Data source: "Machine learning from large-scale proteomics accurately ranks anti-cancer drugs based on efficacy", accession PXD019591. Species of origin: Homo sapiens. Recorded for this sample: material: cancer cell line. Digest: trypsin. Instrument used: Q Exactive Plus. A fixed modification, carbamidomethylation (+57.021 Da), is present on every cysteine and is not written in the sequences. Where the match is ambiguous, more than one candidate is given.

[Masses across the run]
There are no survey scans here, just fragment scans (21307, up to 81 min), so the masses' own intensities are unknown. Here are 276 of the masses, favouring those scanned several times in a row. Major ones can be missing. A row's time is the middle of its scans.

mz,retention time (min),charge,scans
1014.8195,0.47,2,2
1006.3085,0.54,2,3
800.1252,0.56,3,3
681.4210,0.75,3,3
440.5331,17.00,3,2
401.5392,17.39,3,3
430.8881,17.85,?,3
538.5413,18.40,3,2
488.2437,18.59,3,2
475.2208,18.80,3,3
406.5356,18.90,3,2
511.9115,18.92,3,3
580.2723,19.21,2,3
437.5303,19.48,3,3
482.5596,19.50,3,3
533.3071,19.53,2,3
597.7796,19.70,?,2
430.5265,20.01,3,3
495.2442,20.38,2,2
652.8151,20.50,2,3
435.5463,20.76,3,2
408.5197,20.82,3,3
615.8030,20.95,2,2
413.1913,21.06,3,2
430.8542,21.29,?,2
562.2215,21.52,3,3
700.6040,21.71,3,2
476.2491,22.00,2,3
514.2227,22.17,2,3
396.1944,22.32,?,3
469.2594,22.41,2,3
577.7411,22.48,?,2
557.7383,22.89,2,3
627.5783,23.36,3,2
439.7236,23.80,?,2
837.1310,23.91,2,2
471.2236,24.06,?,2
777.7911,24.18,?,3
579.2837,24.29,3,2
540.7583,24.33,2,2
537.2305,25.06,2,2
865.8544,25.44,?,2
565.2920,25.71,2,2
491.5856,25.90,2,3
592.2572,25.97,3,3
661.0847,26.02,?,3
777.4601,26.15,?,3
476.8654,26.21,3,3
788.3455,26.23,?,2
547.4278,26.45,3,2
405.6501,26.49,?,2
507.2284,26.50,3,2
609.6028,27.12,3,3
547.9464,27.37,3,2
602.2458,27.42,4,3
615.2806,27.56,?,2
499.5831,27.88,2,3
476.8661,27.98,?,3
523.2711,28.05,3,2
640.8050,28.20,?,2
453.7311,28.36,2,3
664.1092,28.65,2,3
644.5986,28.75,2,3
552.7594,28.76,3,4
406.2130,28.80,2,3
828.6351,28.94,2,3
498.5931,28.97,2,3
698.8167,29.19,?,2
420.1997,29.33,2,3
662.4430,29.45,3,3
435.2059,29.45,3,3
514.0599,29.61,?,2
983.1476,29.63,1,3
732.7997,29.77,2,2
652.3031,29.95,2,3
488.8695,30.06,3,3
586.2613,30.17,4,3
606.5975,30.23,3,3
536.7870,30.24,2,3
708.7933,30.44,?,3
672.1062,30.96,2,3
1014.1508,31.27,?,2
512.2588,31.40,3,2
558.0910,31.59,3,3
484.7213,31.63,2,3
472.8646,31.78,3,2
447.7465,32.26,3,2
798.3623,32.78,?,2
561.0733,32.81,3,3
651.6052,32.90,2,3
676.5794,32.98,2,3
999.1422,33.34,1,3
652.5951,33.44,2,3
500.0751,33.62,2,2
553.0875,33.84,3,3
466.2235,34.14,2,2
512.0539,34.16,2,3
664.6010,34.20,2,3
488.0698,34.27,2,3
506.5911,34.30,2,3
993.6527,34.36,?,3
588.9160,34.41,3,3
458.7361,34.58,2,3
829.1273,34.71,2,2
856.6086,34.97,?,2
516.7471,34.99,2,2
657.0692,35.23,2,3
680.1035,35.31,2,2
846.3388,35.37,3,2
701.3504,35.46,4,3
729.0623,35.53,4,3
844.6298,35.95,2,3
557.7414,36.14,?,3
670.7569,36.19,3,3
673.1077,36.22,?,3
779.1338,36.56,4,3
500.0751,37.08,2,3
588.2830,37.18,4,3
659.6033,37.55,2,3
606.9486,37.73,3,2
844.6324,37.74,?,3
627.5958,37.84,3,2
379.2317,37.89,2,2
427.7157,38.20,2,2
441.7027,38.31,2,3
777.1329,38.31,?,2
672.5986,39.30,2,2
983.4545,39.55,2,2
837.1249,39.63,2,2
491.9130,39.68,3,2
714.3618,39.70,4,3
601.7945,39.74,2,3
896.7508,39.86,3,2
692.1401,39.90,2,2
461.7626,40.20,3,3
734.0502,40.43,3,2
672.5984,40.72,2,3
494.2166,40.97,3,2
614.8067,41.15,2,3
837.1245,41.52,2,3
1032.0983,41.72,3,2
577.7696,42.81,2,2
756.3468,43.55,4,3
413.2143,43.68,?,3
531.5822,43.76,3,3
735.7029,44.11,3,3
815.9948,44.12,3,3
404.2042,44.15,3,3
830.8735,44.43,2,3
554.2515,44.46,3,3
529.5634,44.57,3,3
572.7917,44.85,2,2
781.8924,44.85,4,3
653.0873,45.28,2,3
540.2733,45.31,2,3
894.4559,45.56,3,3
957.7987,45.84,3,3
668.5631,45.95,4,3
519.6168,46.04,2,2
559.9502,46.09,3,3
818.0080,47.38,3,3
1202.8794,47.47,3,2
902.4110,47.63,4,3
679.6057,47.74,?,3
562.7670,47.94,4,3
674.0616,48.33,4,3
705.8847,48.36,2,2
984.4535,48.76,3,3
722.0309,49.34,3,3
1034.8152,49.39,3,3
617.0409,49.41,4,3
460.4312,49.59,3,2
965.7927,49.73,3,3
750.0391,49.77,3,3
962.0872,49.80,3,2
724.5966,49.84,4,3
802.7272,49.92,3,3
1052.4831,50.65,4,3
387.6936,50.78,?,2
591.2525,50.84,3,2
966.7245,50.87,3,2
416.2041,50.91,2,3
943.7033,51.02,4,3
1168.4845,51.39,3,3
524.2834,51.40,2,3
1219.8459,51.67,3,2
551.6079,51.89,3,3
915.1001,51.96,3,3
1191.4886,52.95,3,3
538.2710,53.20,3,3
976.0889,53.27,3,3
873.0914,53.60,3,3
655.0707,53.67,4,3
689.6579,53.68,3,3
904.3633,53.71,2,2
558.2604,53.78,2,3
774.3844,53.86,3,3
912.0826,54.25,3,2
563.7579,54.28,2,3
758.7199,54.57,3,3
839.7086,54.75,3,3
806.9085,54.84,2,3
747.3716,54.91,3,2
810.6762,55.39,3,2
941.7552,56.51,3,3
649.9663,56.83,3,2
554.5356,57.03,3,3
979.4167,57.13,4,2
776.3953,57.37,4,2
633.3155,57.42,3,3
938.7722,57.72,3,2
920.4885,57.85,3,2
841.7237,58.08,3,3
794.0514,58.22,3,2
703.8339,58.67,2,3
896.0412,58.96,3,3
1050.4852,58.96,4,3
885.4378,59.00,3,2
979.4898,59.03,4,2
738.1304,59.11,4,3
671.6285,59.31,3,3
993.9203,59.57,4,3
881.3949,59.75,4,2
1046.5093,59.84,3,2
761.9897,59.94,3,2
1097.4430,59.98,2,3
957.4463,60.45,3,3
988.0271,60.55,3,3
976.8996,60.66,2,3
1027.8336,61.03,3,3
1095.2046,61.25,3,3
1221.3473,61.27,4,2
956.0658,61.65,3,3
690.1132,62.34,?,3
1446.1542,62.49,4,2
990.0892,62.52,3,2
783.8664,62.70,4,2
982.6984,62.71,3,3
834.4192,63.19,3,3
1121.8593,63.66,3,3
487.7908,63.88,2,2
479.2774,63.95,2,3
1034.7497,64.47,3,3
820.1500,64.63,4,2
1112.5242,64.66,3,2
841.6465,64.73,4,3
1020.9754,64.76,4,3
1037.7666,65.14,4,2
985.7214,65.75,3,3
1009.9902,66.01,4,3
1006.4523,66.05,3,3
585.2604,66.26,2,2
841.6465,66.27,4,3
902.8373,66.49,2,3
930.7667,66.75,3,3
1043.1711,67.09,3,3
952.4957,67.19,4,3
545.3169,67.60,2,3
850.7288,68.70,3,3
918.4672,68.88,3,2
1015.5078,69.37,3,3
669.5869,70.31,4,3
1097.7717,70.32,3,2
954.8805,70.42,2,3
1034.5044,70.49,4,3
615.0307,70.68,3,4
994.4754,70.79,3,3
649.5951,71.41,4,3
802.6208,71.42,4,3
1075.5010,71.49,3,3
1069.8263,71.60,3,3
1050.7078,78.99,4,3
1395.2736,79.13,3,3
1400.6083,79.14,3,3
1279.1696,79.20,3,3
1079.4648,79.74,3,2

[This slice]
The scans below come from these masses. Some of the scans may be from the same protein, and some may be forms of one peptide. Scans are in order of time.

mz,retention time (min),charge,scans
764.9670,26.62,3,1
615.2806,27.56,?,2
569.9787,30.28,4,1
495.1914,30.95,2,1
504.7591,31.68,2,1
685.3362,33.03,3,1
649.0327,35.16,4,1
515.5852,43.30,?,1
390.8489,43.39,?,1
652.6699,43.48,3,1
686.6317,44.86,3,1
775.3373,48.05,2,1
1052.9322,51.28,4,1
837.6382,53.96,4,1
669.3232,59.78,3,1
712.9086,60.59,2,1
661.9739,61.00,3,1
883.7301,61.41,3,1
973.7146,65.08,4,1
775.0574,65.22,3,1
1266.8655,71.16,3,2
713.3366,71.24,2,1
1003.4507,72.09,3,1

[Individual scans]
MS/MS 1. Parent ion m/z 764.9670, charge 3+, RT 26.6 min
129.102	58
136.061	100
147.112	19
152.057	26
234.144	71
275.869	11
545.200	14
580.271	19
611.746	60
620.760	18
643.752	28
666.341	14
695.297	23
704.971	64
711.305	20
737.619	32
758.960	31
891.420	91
Labelled peaks: 147.112 -> y1+, 234.144 -> y2+, 580.271 -> y5+, 695.297 -> y6+, 891.420 -> y8+, 545.200 -> b4+, 129.102 -> y1-H2O+, 758.960 -> parent-H2O+++
Peptide call: EYDHM(ox)NGSRES(ph)PVDCSVSK (75%); EYDHM(ox)NGS(ph)RESPVDCSVSK (15%)
Positional isomers that this scan does not fully resolve.
Source protein: Friend leukemia integration 1 transcription factor (FLI1, Q01543)

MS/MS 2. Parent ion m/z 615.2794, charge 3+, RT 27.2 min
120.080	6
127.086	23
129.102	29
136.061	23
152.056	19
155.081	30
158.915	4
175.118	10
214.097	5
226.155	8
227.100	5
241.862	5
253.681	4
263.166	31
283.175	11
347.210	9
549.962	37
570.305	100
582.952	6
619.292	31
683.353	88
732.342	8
Labelled peaks: 175.118 -> y1+, 263.166 -> y4++, 347.210 -> y6++, 155.081 -> b2+, 283.175 -> b3+, 619.292 -> y12-H3PO4++, 732.342 -> y14-H3PO4++, 127.086 -> a2+
Peptide call: GPKPEPPGS(ph)GS(ph)PAPPRR (90%)
Source protein: G patch domain-containing protein 8 (GPATCH8, Q9UKJ3)

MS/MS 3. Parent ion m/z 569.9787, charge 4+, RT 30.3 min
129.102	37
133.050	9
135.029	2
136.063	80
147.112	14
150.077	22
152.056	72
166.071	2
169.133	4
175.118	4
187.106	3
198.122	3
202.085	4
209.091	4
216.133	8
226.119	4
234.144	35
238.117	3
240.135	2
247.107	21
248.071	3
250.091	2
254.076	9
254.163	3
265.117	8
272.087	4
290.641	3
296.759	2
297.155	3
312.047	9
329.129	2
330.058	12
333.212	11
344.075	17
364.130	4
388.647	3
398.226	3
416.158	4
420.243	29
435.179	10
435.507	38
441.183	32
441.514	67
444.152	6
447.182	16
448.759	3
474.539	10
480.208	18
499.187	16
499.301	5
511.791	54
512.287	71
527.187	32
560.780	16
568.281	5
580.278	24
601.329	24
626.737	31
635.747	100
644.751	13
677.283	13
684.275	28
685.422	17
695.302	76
Labelled peaks: 147.112 -> y1+, 234.144 -> y2+, 333.212 -> y3+, 420.243 -> y4+, 580.278 -> y5+, 290.641 -> y5++, 695.302 -> y6+, 129.102 -> y1-H2O+, 216.133 -> y2-H2O+, 527.187 -> b4-H2O+, 644.751 -> b11-H3PO4++, 265.117 -> a2+, 416.158 -> int(YDH)
Peptide call: EYDHMNGSRES(ph)PVDCSVSK (75%); EYDHMNGS(ph)RESPVDCSVSK (15%)
Positional isomers that this scan does not fully resolve.
Source protein: Friend leukemia integration 1 transcription factor (FLI1, Q01543)

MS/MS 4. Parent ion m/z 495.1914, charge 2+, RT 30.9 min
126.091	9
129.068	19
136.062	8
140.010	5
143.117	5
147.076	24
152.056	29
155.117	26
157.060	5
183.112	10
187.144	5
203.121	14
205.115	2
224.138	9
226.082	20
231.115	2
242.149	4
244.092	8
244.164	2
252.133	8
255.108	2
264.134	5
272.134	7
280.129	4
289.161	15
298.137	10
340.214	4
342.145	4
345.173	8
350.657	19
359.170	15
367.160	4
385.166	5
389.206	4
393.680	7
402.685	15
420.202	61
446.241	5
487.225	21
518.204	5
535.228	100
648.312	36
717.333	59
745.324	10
Labelled peaks: 289.161 -> y2+, 420.202 -> y3+, 535.228 -> y4+, 648.312 -> y5+, 272.134 -> y2-NH3+, 518.204 -> y4-NH3+, 717.333 -> y6-H3PO4+, 359.170 -> y6-H3PO4++, 402.685 -> y7-H3PO4++, 157.060 -> b2-H2O+, 244.092 -> b3-H3PO4+, 147.076 -> a2+
Peptide call: SSS(ph)LDMNR (90%); SS(ph)SLDMNR (5%)
Positional isomers that this scan does not fully resolve.
Source protein: RalBP1-associated Eps domain-containing protein 1 (REPS1, Q96D71)

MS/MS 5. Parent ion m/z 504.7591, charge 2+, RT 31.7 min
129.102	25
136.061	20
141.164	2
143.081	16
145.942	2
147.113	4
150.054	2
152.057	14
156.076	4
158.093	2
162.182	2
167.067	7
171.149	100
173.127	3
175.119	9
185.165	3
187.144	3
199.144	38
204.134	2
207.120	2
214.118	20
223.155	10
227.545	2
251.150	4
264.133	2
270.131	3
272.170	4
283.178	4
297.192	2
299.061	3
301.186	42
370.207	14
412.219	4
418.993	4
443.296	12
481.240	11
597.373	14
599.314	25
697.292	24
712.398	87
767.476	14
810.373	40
Labelled peaks: 147.113 -> y1+, 204.134 -> y2+, 301.186 -> y3+, 697.292 -> y6+, 810.373 -> y7+, 199.144 -> b2+, 129.102 -> y1-H2O+, 283.178 -> y3-H2O+, 370.207 -> y4-H3PO4+, 599.314 -> y6-H3PO4+, 712.398 -> y7-H3PO4+, 171.149 -> a2+
Peptide call: VVITQS(ph)PGK (95%)
Source protein: Transmembrane protein 185A (TMEM185A, Q8NFB2) (or a close relative)

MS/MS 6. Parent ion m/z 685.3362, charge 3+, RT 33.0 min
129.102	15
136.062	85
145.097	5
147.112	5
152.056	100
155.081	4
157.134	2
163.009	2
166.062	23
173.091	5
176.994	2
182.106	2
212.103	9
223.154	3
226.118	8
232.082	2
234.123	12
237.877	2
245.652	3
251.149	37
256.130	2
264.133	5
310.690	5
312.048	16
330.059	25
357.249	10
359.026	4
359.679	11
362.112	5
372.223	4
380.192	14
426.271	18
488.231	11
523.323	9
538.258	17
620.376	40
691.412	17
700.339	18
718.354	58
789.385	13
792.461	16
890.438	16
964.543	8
Labelled peaks: 147.112 -> y1+, 357.249 -> y3+, 718.354 -> y6+, 359.679 -> y6++, 789.385 -> y7+, 890.438 -> y8+, 251.149 -> b2+, 380.192 -> b3+, 129.102 -> y1-H2O+, 426.271 -> y4-H3PO4+, 523.323 -> y5-H3PO4+, 620.376 -> y6-H3PO4+, 700.339 -> y6-H2O+, 310.690 -> y6-H3PO4++, 691.412 -> y7-H3PO4+, 792.461 -> y8-H3PO4+, 964.543 -> y10-H3PO4+, 488.231 -> b9-NH3++, 538.258 -> b10-H2O++, 223.154 -> a2+, 145.097 -> int(AT-CO), 155.081 -> int(AT-H2O), 173.091 -> int(AT), 212.103 -> int(PN), 362.112 -> int(PPS(ph))
Peptide call: IHEKDPNSATATAPPS(ph)PLK (99%)
Source protein: Ras-responsive element-binding protein 1 (RREB1, Q92766)

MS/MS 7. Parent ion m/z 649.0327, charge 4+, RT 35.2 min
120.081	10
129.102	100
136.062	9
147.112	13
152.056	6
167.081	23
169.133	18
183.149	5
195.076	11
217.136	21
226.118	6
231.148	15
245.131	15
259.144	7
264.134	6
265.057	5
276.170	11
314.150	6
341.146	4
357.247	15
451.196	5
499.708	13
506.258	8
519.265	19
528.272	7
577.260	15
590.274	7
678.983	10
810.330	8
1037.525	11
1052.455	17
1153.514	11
Labelled peaks: 147.112 -> y1+, 357.247 -> y3+, 1153.514 -> y10+, 577.260 -> y10++, 276.170 -> b2+, 129.102 -> y1-H2O+, 528.272 -> y10-H3PO4++, 259.144 -> b2-NH3+, 341.146 -> int(PQD), 120.081 -> imm. F
Peptide call: KFPS(ph)PPHSSNGHSPQDTSTS(ph)PIK (20%); KFPSPPHSSNGHS(ph)PQDTSTS(ph)PIK (10%); something unlisted (70%)
Positional isomers that this scan does not fully resolve.
Source protein: MYND-type zinc finger-containing chromatin reader ZMYND8 (ZMYND8, Q9ULU4), if the peptide is right

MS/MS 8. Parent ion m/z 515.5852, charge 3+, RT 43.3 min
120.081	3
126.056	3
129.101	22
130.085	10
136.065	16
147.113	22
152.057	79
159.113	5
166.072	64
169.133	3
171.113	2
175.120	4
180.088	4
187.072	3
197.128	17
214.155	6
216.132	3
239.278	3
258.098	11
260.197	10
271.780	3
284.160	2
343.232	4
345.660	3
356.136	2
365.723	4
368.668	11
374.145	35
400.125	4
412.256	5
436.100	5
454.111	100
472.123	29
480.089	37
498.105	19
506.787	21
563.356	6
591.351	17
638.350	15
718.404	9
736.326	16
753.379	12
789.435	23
Labelled peaks: 147.113 -> y1+, 343.232 -> y3+, 736.326 -> y6+, 368.668 -> y6++, 216.132 -> b2+, 591.351 -> b5+, 129.101 -> y1-H2O+, 130.085 -> y1-NH3+, 412.256 -> y4-H3PO4+, 638.350 -> y6-H3PO4+, 563.356 -> a5+
Peptide call: KSYIVMSPES(ph)PVK (99%)
Source protein: Zinc finger and BTB domain-containing protein 44 (ZBTB44, Q8NCP5)

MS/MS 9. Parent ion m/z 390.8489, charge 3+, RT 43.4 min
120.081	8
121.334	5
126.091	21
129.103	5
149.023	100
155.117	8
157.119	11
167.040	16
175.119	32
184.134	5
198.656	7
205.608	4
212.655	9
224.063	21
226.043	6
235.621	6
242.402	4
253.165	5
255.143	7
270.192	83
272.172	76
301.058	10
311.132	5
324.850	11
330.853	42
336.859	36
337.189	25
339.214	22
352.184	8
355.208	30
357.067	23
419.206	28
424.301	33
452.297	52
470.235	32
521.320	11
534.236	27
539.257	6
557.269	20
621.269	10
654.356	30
Labelled peaks: 175.119 -> y1+, 272.172 -> y2+, 419.206 -> y3+, 534.236 -> y4+, 621.269 -> y5+, 311.132 -> y5++, 270.192 -> b2+, 255.143 -> y2-NH3+, 355.208 -> y3-CH4SO+, 470.235 -> y4-CH4SO+, 557.269 -> y5-CH4SO+, 253.165 -> b2-NH3+, 339.214 -> b3-H3PO4+, 452.297 -> b4-H3PO4+, 654.356 -> b6-H3PO4+
Peptide call: RIS(ph)LSDM(ox)PR (98%)
Source protein: MYND-type zinc finger-containing chromatin reader ZMYND8 (ZMYND8, Q9ULU4)

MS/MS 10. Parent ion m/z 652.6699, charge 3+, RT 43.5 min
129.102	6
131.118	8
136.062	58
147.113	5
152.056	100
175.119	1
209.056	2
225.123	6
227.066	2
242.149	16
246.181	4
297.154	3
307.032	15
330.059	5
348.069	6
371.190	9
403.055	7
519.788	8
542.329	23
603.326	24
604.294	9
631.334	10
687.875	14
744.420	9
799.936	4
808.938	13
Labelled peaks: 147.113 -> y1+, 246.181 -> y2+, 542.329 -> y5+, 519.788 -> y9++, 242.149 -> b2+, 371.190 -> b3+, 129.102 -> y1-H2O+, 631.334 -> y12-H3PO4++, 687.875 -> y13-H3PO4++, 744.420 -> y14-H3PO4++, 808.938 -> y15-H3PO4++, 225.123 -> b2-NH3+, 297.154 -> int(PQA)
Peptide call: LQELLGPS(ph)PQRDPQAVK (99%)
Source protein: Zinc finger protein 263 (ZNF263, O14978)

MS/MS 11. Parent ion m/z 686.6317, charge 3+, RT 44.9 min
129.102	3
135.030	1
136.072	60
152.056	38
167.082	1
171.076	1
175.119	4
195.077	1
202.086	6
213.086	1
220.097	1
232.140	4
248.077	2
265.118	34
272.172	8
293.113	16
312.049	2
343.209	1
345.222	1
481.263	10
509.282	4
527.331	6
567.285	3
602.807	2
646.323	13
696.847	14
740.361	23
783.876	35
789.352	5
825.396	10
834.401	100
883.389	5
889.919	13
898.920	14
Labelled peaks: 175.119 -> y1+, 232.140 -> y2+, 345.222 -> y3+, 789.352 -> y14++, 883.389 -> y16++, 293.113 -> b2+, 527.331 -> y5-H3PO4+, 481.263 -> y8-H3PO4++, 567.285 -> y10-H3PO4++, 602.807 -> y11-H3PO4++, 646.323 -> y12-H3PO4++, 696.847 -> y13-H3PO4++, 740.361 -> y14-H3PO4++, 783.876 -> y15-H3PO4++, 834.401 -> y16-H3PO4++, 898.920 -> y17-H3PO4++, 265.118 -> a2+
Peptide call: YETSSTSAGDRYDS(ph)LLGR (99%)
Source protein: Protein phosphatase 1 regulatory subunit 12A (PPP1R12A, O14974)

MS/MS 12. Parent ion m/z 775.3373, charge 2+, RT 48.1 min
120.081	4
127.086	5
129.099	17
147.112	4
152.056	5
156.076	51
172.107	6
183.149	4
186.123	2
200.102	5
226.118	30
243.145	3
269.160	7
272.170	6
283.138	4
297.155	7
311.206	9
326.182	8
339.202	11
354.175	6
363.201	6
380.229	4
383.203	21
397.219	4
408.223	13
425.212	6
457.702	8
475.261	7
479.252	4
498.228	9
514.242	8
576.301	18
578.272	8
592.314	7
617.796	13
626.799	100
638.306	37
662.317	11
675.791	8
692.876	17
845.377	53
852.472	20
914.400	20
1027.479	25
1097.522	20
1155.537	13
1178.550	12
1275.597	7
Labelled peaks: 156.076 -> y1+, 269.160 -> y2+, 326.182 -> y3+, 383.203 -> y4+, 498.228 -> y5+, 845.377 -> y8+, 675.791 -> y13++, 200.102 -> b3+, 297.155 -> b4+, 354.175 -> b5+, 425.212 -> b6+, 914.400 -> y9-H3PO4+, 457.702 -> y9-H3PO4++, 1027.479 -> y10-H3PO4+, 514.242 -> y10-H3PO4++, 1155.537 -> y12-H3PO4+, 578.272 -> y12-H3PO4++, 626.799 -> y13-H3PO4++, 662.317 -> y14-H3PO4++, 172.107 -> a3+, 397.219 -> a6+, 226.118 -> int(GAP), 283.138 -> int(GAPG), 339.202 -> int(PGAL)
Peptide call: AGAPGALS(ph)PSYDGGLH (99%)
Source protein: Transcription factor E2-alpha (TCF3, P15923)

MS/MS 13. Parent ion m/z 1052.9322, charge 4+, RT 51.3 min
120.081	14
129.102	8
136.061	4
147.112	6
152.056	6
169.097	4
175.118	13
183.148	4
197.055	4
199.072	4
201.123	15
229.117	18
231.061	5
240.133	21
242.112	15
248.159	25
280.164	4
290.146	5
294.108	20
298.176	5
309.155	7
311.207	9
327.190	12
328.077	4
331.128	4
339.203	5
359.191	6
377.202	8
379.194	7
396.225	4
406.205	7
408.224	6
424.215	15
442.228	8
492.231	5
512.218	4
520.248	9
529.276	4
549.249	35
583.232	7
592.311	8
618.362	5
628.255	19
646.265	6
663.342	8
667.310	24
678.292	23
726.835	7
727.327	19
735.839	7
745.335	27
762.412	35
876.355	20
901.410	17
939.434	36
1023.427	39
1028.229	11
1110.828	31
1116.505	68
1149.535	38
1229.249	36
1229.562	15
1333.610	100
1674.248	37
Labelled peaks: 147.112 -> y1+, 248.159 -> y2+, 377.202 -> y3+, 492.231 -> y4+, 549.249 -> y5+, 678.292 -> y6+, 229.117 -> b2+, 646.265 -> b6+, 745.335 -> b7+, 129.102 -> y1-H2O+, 359.191 -> y3-H2O+, 876.355 -> y8-H3PO4+, 1023.427 -> y9-H3PO4+, 512.218 -> y9-H3PO4++, 628.255 -> b6-H2O+, 727.327 -> b7-H2O+, 201.123 -> a2+, 520.248 -> int(PSPTH), 120.081 -> imm. F
Peptide call: VESSENVPSPTHPPVVINAADDDEDDDDQFS(ph)EEGDETK (90%)
Source protein: Zinc finger CCCH domain-containing protein 11A (ZC3H11A, O75152)

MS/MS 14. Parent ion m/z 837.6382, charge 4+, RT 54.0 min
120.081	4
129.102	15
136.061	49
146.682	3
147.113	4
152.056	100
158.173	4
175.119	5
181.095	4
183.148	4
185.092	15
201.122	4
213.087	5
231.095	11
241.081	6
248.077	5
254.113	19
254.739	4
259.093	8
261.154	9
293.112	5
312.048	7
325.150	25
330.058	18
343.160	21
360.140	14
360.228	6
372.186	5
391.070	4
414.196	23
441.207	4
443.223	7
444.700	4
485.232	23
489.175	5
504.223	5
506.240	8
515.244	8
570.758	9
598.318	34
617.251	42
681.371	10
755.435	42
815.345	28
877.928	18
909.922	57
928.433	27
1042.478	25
Labelled peaks: 147.113 -> y1+, 261.154 -> y2+, 360.228 -> y3+, 755.435 -> y7+, 909.922 -> y16++, 617.251 -> b5+, 815.345 -> b7+, 928.433 -> b8+, 515.244 -> b9++, 129.102 -> y1-H2O+, 877.928 -> y16-CH4SO++, 506.240 -> b9-H2O++, 570.758 -> b10-H2O++, 360.140 -> int(TEE)
Peptide call: SREEDPTLTEEEISAM(ox)Y(ph)SSVNKPGQLVNK (45%); SREEDPTLTEEEISAM(ox)YS(ph)SVNKPGQLVNK (20%); SREEDPTLTEEEISAM(ox)YSS(ph)VNKPGQLVNK (15%); SREEDPTLTEEEIS(ph)AM(ox)YSSVNKPGQLVNK (5%); something unlisted (15%)
Positional isomers that this scan does not fully resolve.
Source protein: Phosphoprotein associated with glycosphingolipid-enriched microdomains 1 (PAG1, Q9NWQ8)

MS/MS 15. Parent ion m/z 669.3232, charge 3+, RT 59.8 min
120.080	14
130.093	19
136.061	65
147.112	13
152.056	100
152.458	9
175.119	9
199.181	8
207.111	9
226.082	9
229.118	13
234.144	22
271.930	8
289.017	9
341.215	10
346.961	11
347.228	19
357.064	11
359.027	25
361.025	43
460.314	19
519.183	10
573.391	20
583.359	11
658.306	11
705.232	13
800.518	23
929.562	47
Labelled peaks: 147.112 -> y1+, 234.144 -> y2+, 347.228 -> y3+, 460.314 -> y4+, 573.391 -> y5+, 800.518 -> y7+, 929.562 -> y8+, 705.232 -> b6+, 341.215 -> int(NLL)
Peptide call: SNHS(ph)AQDSAVENLLLLSK (50%); S(ph)NHSAQDSAVENLLLLSK (35%); SNHSAQDS(ph)AVENLLLLSK (5%)
Positional isomers that this scan does not fully resolve.
Source protein: DNA-binding protein Ikaros (IKZF1, Q13422)

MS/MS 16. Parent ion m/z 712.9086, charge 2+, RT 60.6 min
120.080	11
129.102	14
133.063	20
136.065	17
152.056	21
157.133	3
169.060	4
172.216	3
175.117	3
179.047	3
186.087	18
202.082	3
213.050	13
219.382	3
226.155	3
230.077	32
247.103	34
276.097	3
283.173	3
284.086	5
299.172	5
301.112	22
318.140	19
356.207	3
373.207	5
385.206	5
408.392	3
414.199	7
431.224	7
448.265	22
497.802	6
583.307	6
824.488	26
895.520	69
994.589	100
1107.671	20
Labelled peaks: -
Peptide call: no reliable match

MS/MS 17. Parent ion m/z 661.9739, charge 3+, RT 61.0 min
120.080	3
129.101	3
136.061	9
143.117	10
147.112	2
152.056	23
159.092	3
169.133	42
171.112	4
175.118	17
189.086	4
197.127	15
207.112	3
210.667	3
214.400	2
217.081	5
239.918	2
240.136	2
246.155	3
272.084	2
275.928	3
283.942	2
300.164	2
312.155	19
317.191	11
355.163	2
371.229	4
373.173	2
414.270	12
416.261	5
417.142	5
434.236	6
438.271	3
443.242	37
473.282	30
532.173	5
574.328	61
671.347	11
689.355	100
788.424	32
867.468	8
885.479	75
Labelled peaks: 175.118 -> y1+, 246.155 -> y2+, 317.191 -> y3+, 416.261 -> y4+, 473.282 -> y5+, 574.328 -> y6+, 689.355 -> y7+, 788.424 -> y8+, 885.479 -> y9+, 443.242 -> y9++, 171.112 -> b2+, 371.229 -> b4+, 300.164 -> y3-NH3+, 671.347 -> y7-H2O+, 867.468 -> y9-H2O+, 434.236 -> y9-H2O++, 143.117 -> a2+, 169.133 -> int(VP-CO), 189.086 -> int(TD-CO), 197.127 -> int(VP), 217.081 -> int(TD), 312.155 -> int(DVP), 373.173 -> int(VDTG)
Peptide call: GLLSDS(ph)MTDVPVDTGVAAR (60%); GLLSDSMT(ph)DVPVDTGVAAR (30%); GLLS(ph)DSMTDVPVDTGVAAR (10%)
Positional isomers that this scan does not fully resolve.
Source protein: Tumor protein D54 (TPD52L2, O43399)

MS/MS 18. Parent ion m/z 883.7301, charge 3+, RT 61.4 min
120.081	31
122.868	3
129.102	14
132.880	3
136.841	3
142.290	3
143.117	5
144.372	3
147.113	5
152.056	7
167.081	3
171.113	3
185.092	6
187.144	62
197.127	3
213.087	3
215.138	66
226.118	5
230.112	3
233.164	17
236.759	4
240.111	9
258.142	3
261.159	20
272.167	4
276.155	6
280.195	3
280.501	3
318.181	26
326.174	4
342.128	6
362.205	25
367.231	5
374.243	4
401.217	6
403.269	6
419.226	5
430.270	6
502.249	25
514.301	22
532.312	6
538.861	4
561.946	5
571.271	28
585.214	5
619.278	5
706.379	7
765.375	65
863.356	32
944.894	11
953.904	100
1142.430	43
Labelled peaks: 147.113 -> y1+, 276.155 -> y2+, 502.249 -> y4+, 863.356 -> y7+, 215.138 -> b2+, 362.205 -> b3+, 532.312 -> b5+, 129.102 -> y1-H2O+, 258.142 -> y2-H2O+, 571.271 -> y5-H3PO4+, 765.375 -> y7-H3PO4+, 953.904 -> y17-H3PO4++, 197.127 -> b2-H2O+, 514.301 -> b5-H2O+, 187.144 -> a2+, 143.117 -> int(LG-CO), 171.113 -> int(LG), 185.092 -> int(PD-CO), 213.087 -> int(PD), 233.164 -> int(LF-CO), 261.159 -> int(LF), 318.181 -> int(FLG), 342.128 -> int(PDE), 374.243 -> int(LFL), 120.081 -> imm. F
Peptide call: TLFLGIPDENFEDHSAPPS(ph)PEEK (90%)
Source protein: Mitogen-activated protein kinase kinase kinase 5 (MAP3K5, Q99683)

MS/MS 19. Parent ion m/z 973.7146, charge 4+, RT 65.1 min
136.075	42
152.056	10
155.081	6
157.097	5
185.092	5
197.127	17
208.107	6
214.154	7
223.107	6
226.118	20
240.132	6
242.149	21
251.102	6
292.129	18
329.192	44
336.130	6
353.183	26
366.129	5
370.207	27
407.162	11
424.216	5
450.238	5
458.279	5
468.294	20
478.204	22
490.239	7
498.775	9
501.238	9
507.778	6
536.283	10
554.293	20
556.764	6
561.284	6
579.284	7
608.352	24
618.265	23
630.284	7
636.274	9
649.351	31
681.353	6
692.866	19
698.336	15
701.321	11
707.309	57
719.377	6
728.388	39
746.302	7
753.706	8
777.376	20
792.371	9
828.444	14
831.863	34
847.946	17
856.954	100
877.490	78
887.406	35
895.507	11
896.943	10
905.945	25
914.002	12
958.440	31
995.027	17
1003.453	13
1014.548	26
Labelled peaks: 329.192 -> y3+, 556.764 -> y10++, 698.336 -> y13++, 777.376 -> y15++, 905.945 -> y18++, 242.149 -> b2+, 370.207 -> b3+, 554.293 -> b5+, 608.352 -> y6-H3PO4+, 877.490 -> y9-H3PO4+, 958.440 -> y9-NH3+, 1014.548 -> y10-H3PO4+, 507.778 -> y10-H3PO4++, 649.351 -> y13-H3PO4++, 692.866 -> y14-H3PO4++, 728.388 -> y15-H3PO4++, 828.444 -> y17-H3PO4++, 856.954 -> y18-H3PO4++, 896.943 -> y18-H2O++, 995.027 -> y20-H3PO4++, 353.183 -> b3-NH3+, 450.238 -> b4-NH3+, 536.283 -> b5-H2O+, 214.154 -> a2+, 155.081 -> int(PG), 157.097 -> int(PS-CO), 185.092 -> int(PS), 223.107 -> int(SY-CO), 226.118 -> int(QP), 251.102 -> int(SY), 292.129 -> int(YQ), 366.129 -> int(SYD), 136.075 -> imm. Y
Peptide call: QIQPSPPWSYDQSYQYLGSIASPSVHPATPIS(ph)PGR (85%); QIQPSPPWSYDQSYQYLGSIASPSVHPAT(ph)PISPGR (5%)
Positional isomers that this scan does not fully resolve.
Source protein: Runt-related transcription factor 1 (RUNX1, Q01196)

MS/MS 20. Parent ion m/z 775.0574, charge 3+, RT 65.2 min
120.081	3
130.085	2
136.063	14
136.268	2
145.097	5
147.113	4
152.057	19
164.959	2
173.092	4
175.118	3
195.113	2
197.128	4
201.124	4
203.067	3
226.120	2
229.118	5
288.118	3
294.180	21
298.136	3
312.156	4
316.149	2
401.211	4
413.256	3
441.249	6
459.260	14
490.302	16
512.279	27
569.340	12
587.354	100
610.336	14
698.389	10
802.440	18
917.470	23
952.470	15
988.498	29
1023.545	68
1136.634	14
Labelled peaks: 147.113 -> y1+, 294.180 -> y2+, 197.128 -> y3++, 490.302 -> y4+, 587.354 -> y5+, 802.440 -> y7+, 917.470 -> y8+, 988.498 -> y9+, 130.085 -> y1-NH3+, 698.389 -> y6-NH3+, 1023.545 -> b9-H3PO4+, 512.279 -> b9-H3PO4++, 1136.634 -> b10-H3PO4+, 145.097 -> int(TA-CO), 173.092 -> int(TA), 195.113 -> int(PP), 201.124 -> int(LD-CO), 203.067 -> int(DS), 226.120 -> int(QP), 229.118 -> int(LD), 288.118 -> int(TAD), 441.249 -> int(PPVF), 120.081 -> imm. F
Peptide call: VS(ph)LERLDLDLTADSQPPVFK (99%)
Source protein: Transcription intermediary factor 1-beta (TRIM28, Q13263)

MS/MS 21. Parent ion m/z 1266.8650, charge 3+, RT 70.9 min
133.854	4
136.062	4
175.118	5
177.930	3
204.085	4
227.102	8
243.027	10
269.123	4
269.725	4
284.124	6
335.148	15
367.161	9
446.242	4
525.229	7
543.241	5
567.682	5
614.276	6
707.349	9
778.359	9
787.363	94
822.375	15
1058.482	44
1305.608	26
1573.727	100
Labelled peaks: 175.118 -> y1+, 335.148 -> y2+, 707.349 -> y6+, 822.375 -> y7+, 1305.608 -> y12+, 1573.727 -> y16+, 787.363 -> y16++, 1058.482 -> y22++, 778.359 -> y16-H2O++, 227.102 -> int(PE), 269.123 -> int(PGGG), 284.124 -> int(PEG), 543.241 -> int(PEGTSA)
Peptide call: LAS(ph)PSGS(ph)TSS(ph)GLEVVAPEGTSAPGGGPGTLDDSATICR (10%); LAS(ph)PS(ph)GSTSS(ph)GLEVVAPEGTSAPGGGPGTLDDSATICR (10%); LAS(ph)PS(ph)GSTS(ph)SGLEVVAPEGTSAPGGGPGTLDDSATICR (10%); LAS(ph)PSGS(ph)TS(ph)SGLEVVAPEGTSAPGGGPGTLDDSATICR (10%); something unlisted (60%)
Positional isomers that this scan does not fully resolve.
Source protein: Transcription intermediary factor 1-beta (TRIM28, Q13263), if the peptide is right

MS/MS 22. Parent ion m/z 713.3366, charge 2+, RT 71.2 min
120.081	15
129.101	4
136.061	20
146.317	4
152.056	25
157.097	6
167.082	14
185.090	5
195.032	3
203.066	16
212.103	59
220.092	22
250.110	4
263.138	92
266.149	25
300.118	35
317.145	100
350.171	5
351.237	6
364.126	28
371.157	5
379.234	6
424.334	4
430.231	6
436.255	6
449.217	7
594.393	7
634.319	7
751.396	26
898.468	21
Labelled peaks: 220.092 -> y2+, 317.145 -> y3+, 430.231 -> y4+, 364.126 -> b3+, 203.066 -> y2-NH3+, 300.118 -> y3-NH3+, 167.082 -> b2-H3PO4+, 266.149 -> b3-H3PO4+, 379.234 -> b4-H3PO4+, 436.255 -> b5-H3PO4+, 751.396 -> b8-H3PO4+, 898.468 -> b9-H3PO4+, 212.103 -> int(PN), 120.081 -> imm. F
Peptide call: S(ph)PVIGSEVFLPNS (99%)
Source protein: Protein PML (PML, P29590)

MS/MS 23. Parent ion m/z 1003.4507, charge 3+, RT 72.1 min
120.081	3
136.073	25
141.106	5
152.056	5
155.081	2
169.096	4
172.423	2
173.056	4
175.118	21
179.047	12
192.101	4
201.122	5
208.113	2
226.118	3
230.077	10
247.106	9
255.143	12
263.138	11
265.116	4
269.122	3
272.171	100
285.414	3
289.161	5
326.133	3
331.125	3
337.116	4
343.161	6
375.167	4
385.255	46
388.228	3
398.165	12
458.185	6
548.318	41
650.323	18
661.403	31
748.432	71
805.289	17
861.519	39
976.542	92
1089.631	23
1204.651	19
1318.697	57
Labelled peaks: 175.118 -> y1+, 272.171 -> y2+, 385.255 -> y3+, 548.318 -> y4+, 661.403 -> y5+, 748.432 -> y6+, 861.519 -> y7+, 976.542 -> y8+, 1089.631 -> y9+, 1204.651 -> y10+, 1318.697 -> y11+, 265.116 -> b2+, 255.143 -> y2-NH3+, 247.106 -> b2-H2O+, 375.167 -> b3-H2O+, 173.056 -> int(GD), 201.122 -> int(LS), 230.077 -> int(ND), 331.125 -> int(TGGD), 343.161 -> int(NDI), 458.185 -> int(NDID), 136.073 -> imm. Y
Peptide call: YTQGTGGDEVDDSVS(ph)VNDIDLSLYIPR (40%); YTQGTGGDEVDDS(ph)VSVNDIDLSLYIPR (35%); YTQGT(ph)GGDEVDDSVSVNDIDLSLYIPR (10%); something unlisted (15%)
Positional isomers that this scan does not fully resolve.
Source protein: Zinc finger CCCH domain-containing protein 15 (ZC3H15, Q8WU90)

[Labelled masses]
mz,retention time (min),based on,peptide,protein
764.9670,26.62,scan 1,EYDHM(ox)NGSRES(ph)PVDCSVSK (site uncertain),FLI1
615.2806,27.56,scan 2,GPKPEPPGS(ph)GS(ph)PAPPRR,GPATCH8
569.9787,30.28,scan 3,EYDHMNGSRES(ph)PVDCSVSK (site uncertain),FLI1
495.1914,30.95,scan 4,SSS(ph)LDMNR (site uncertain),REPS1
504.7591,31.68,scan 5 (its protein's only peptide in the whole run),VVITQS(ph)PGK,TMEM185A (or a close relative) (rests on one peptide)
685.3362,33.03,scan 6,IHEKDPNSATATAPPS(ph)PLK,RREB1
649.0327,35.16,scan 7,KFPS(ph)PPHSSNGHSPQDTSTS(ph)PIK (only a guess),"ZMYND8, if the peptide is right"
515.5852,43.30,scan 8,KSYIVMSPES(ph)PVK,ZBTB44
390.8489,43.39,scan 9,RIS(ph)LSDM(ox)PR,ZMYND8
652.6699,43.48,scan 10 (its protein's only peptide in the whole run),LQELLGPS(ph)PQRDPQAVK,ZNF263 (rests on one peptide)
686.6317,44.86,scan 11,YETSSTSAGDRYDS(ph)LLGR,PPP1R12A
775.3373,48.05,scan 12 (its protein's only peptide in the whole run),AGAPGALS(ph)PSYDGGLH,TCF3 (rests on one peptide)
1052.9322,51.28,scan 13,VESSENVPSPTHPPVVINAADDDEDDDDQFS(ph)EEGDETK,ZC3H11A
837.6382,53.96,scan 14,SREEDPTLTEEEISAM(ox)Y(ph)SSVNKPGQLVNK (site uncertain),PAG1
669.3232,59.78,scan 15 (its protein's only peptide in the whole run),SNHS(ph)AQDSAVENLLLLSK (site uncertain),IKZF1 (rests on one peptide)
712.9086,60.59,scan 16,unknown,-
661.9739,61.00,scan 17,GLLSDS(ph)MTDVPVDTGVAAR (site uncertain),TPD52L2
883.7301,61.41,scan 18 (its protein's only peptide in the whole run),TLFLGIPDENFEDHSAPPS(ph)PEEK,MAP3K5 (rests on one peptide)
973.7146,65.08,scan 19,QIQPSPPWSYDQSYQYLGSIASPSVHPATPIS(ph)PGR (site uncertain),RUNX1
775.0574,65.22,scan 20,VS(ph)LERLDLDLTADSQPPVFK,TRIM28
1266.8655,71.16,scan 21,LAS(ph)PSGS(ph)TSS(ph)GLEVVAPEGTSAPGGGPGTLDDSATICR (only a guess),"TRIM28, if the peptide is right"
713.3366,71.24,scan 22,S(ph)PVIGSEVFLPNS,PML
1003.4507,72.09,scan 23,YTQGTGGDEVDDSVS(ph)VNDIDLSLYIPR (site uncertain),ZC3H15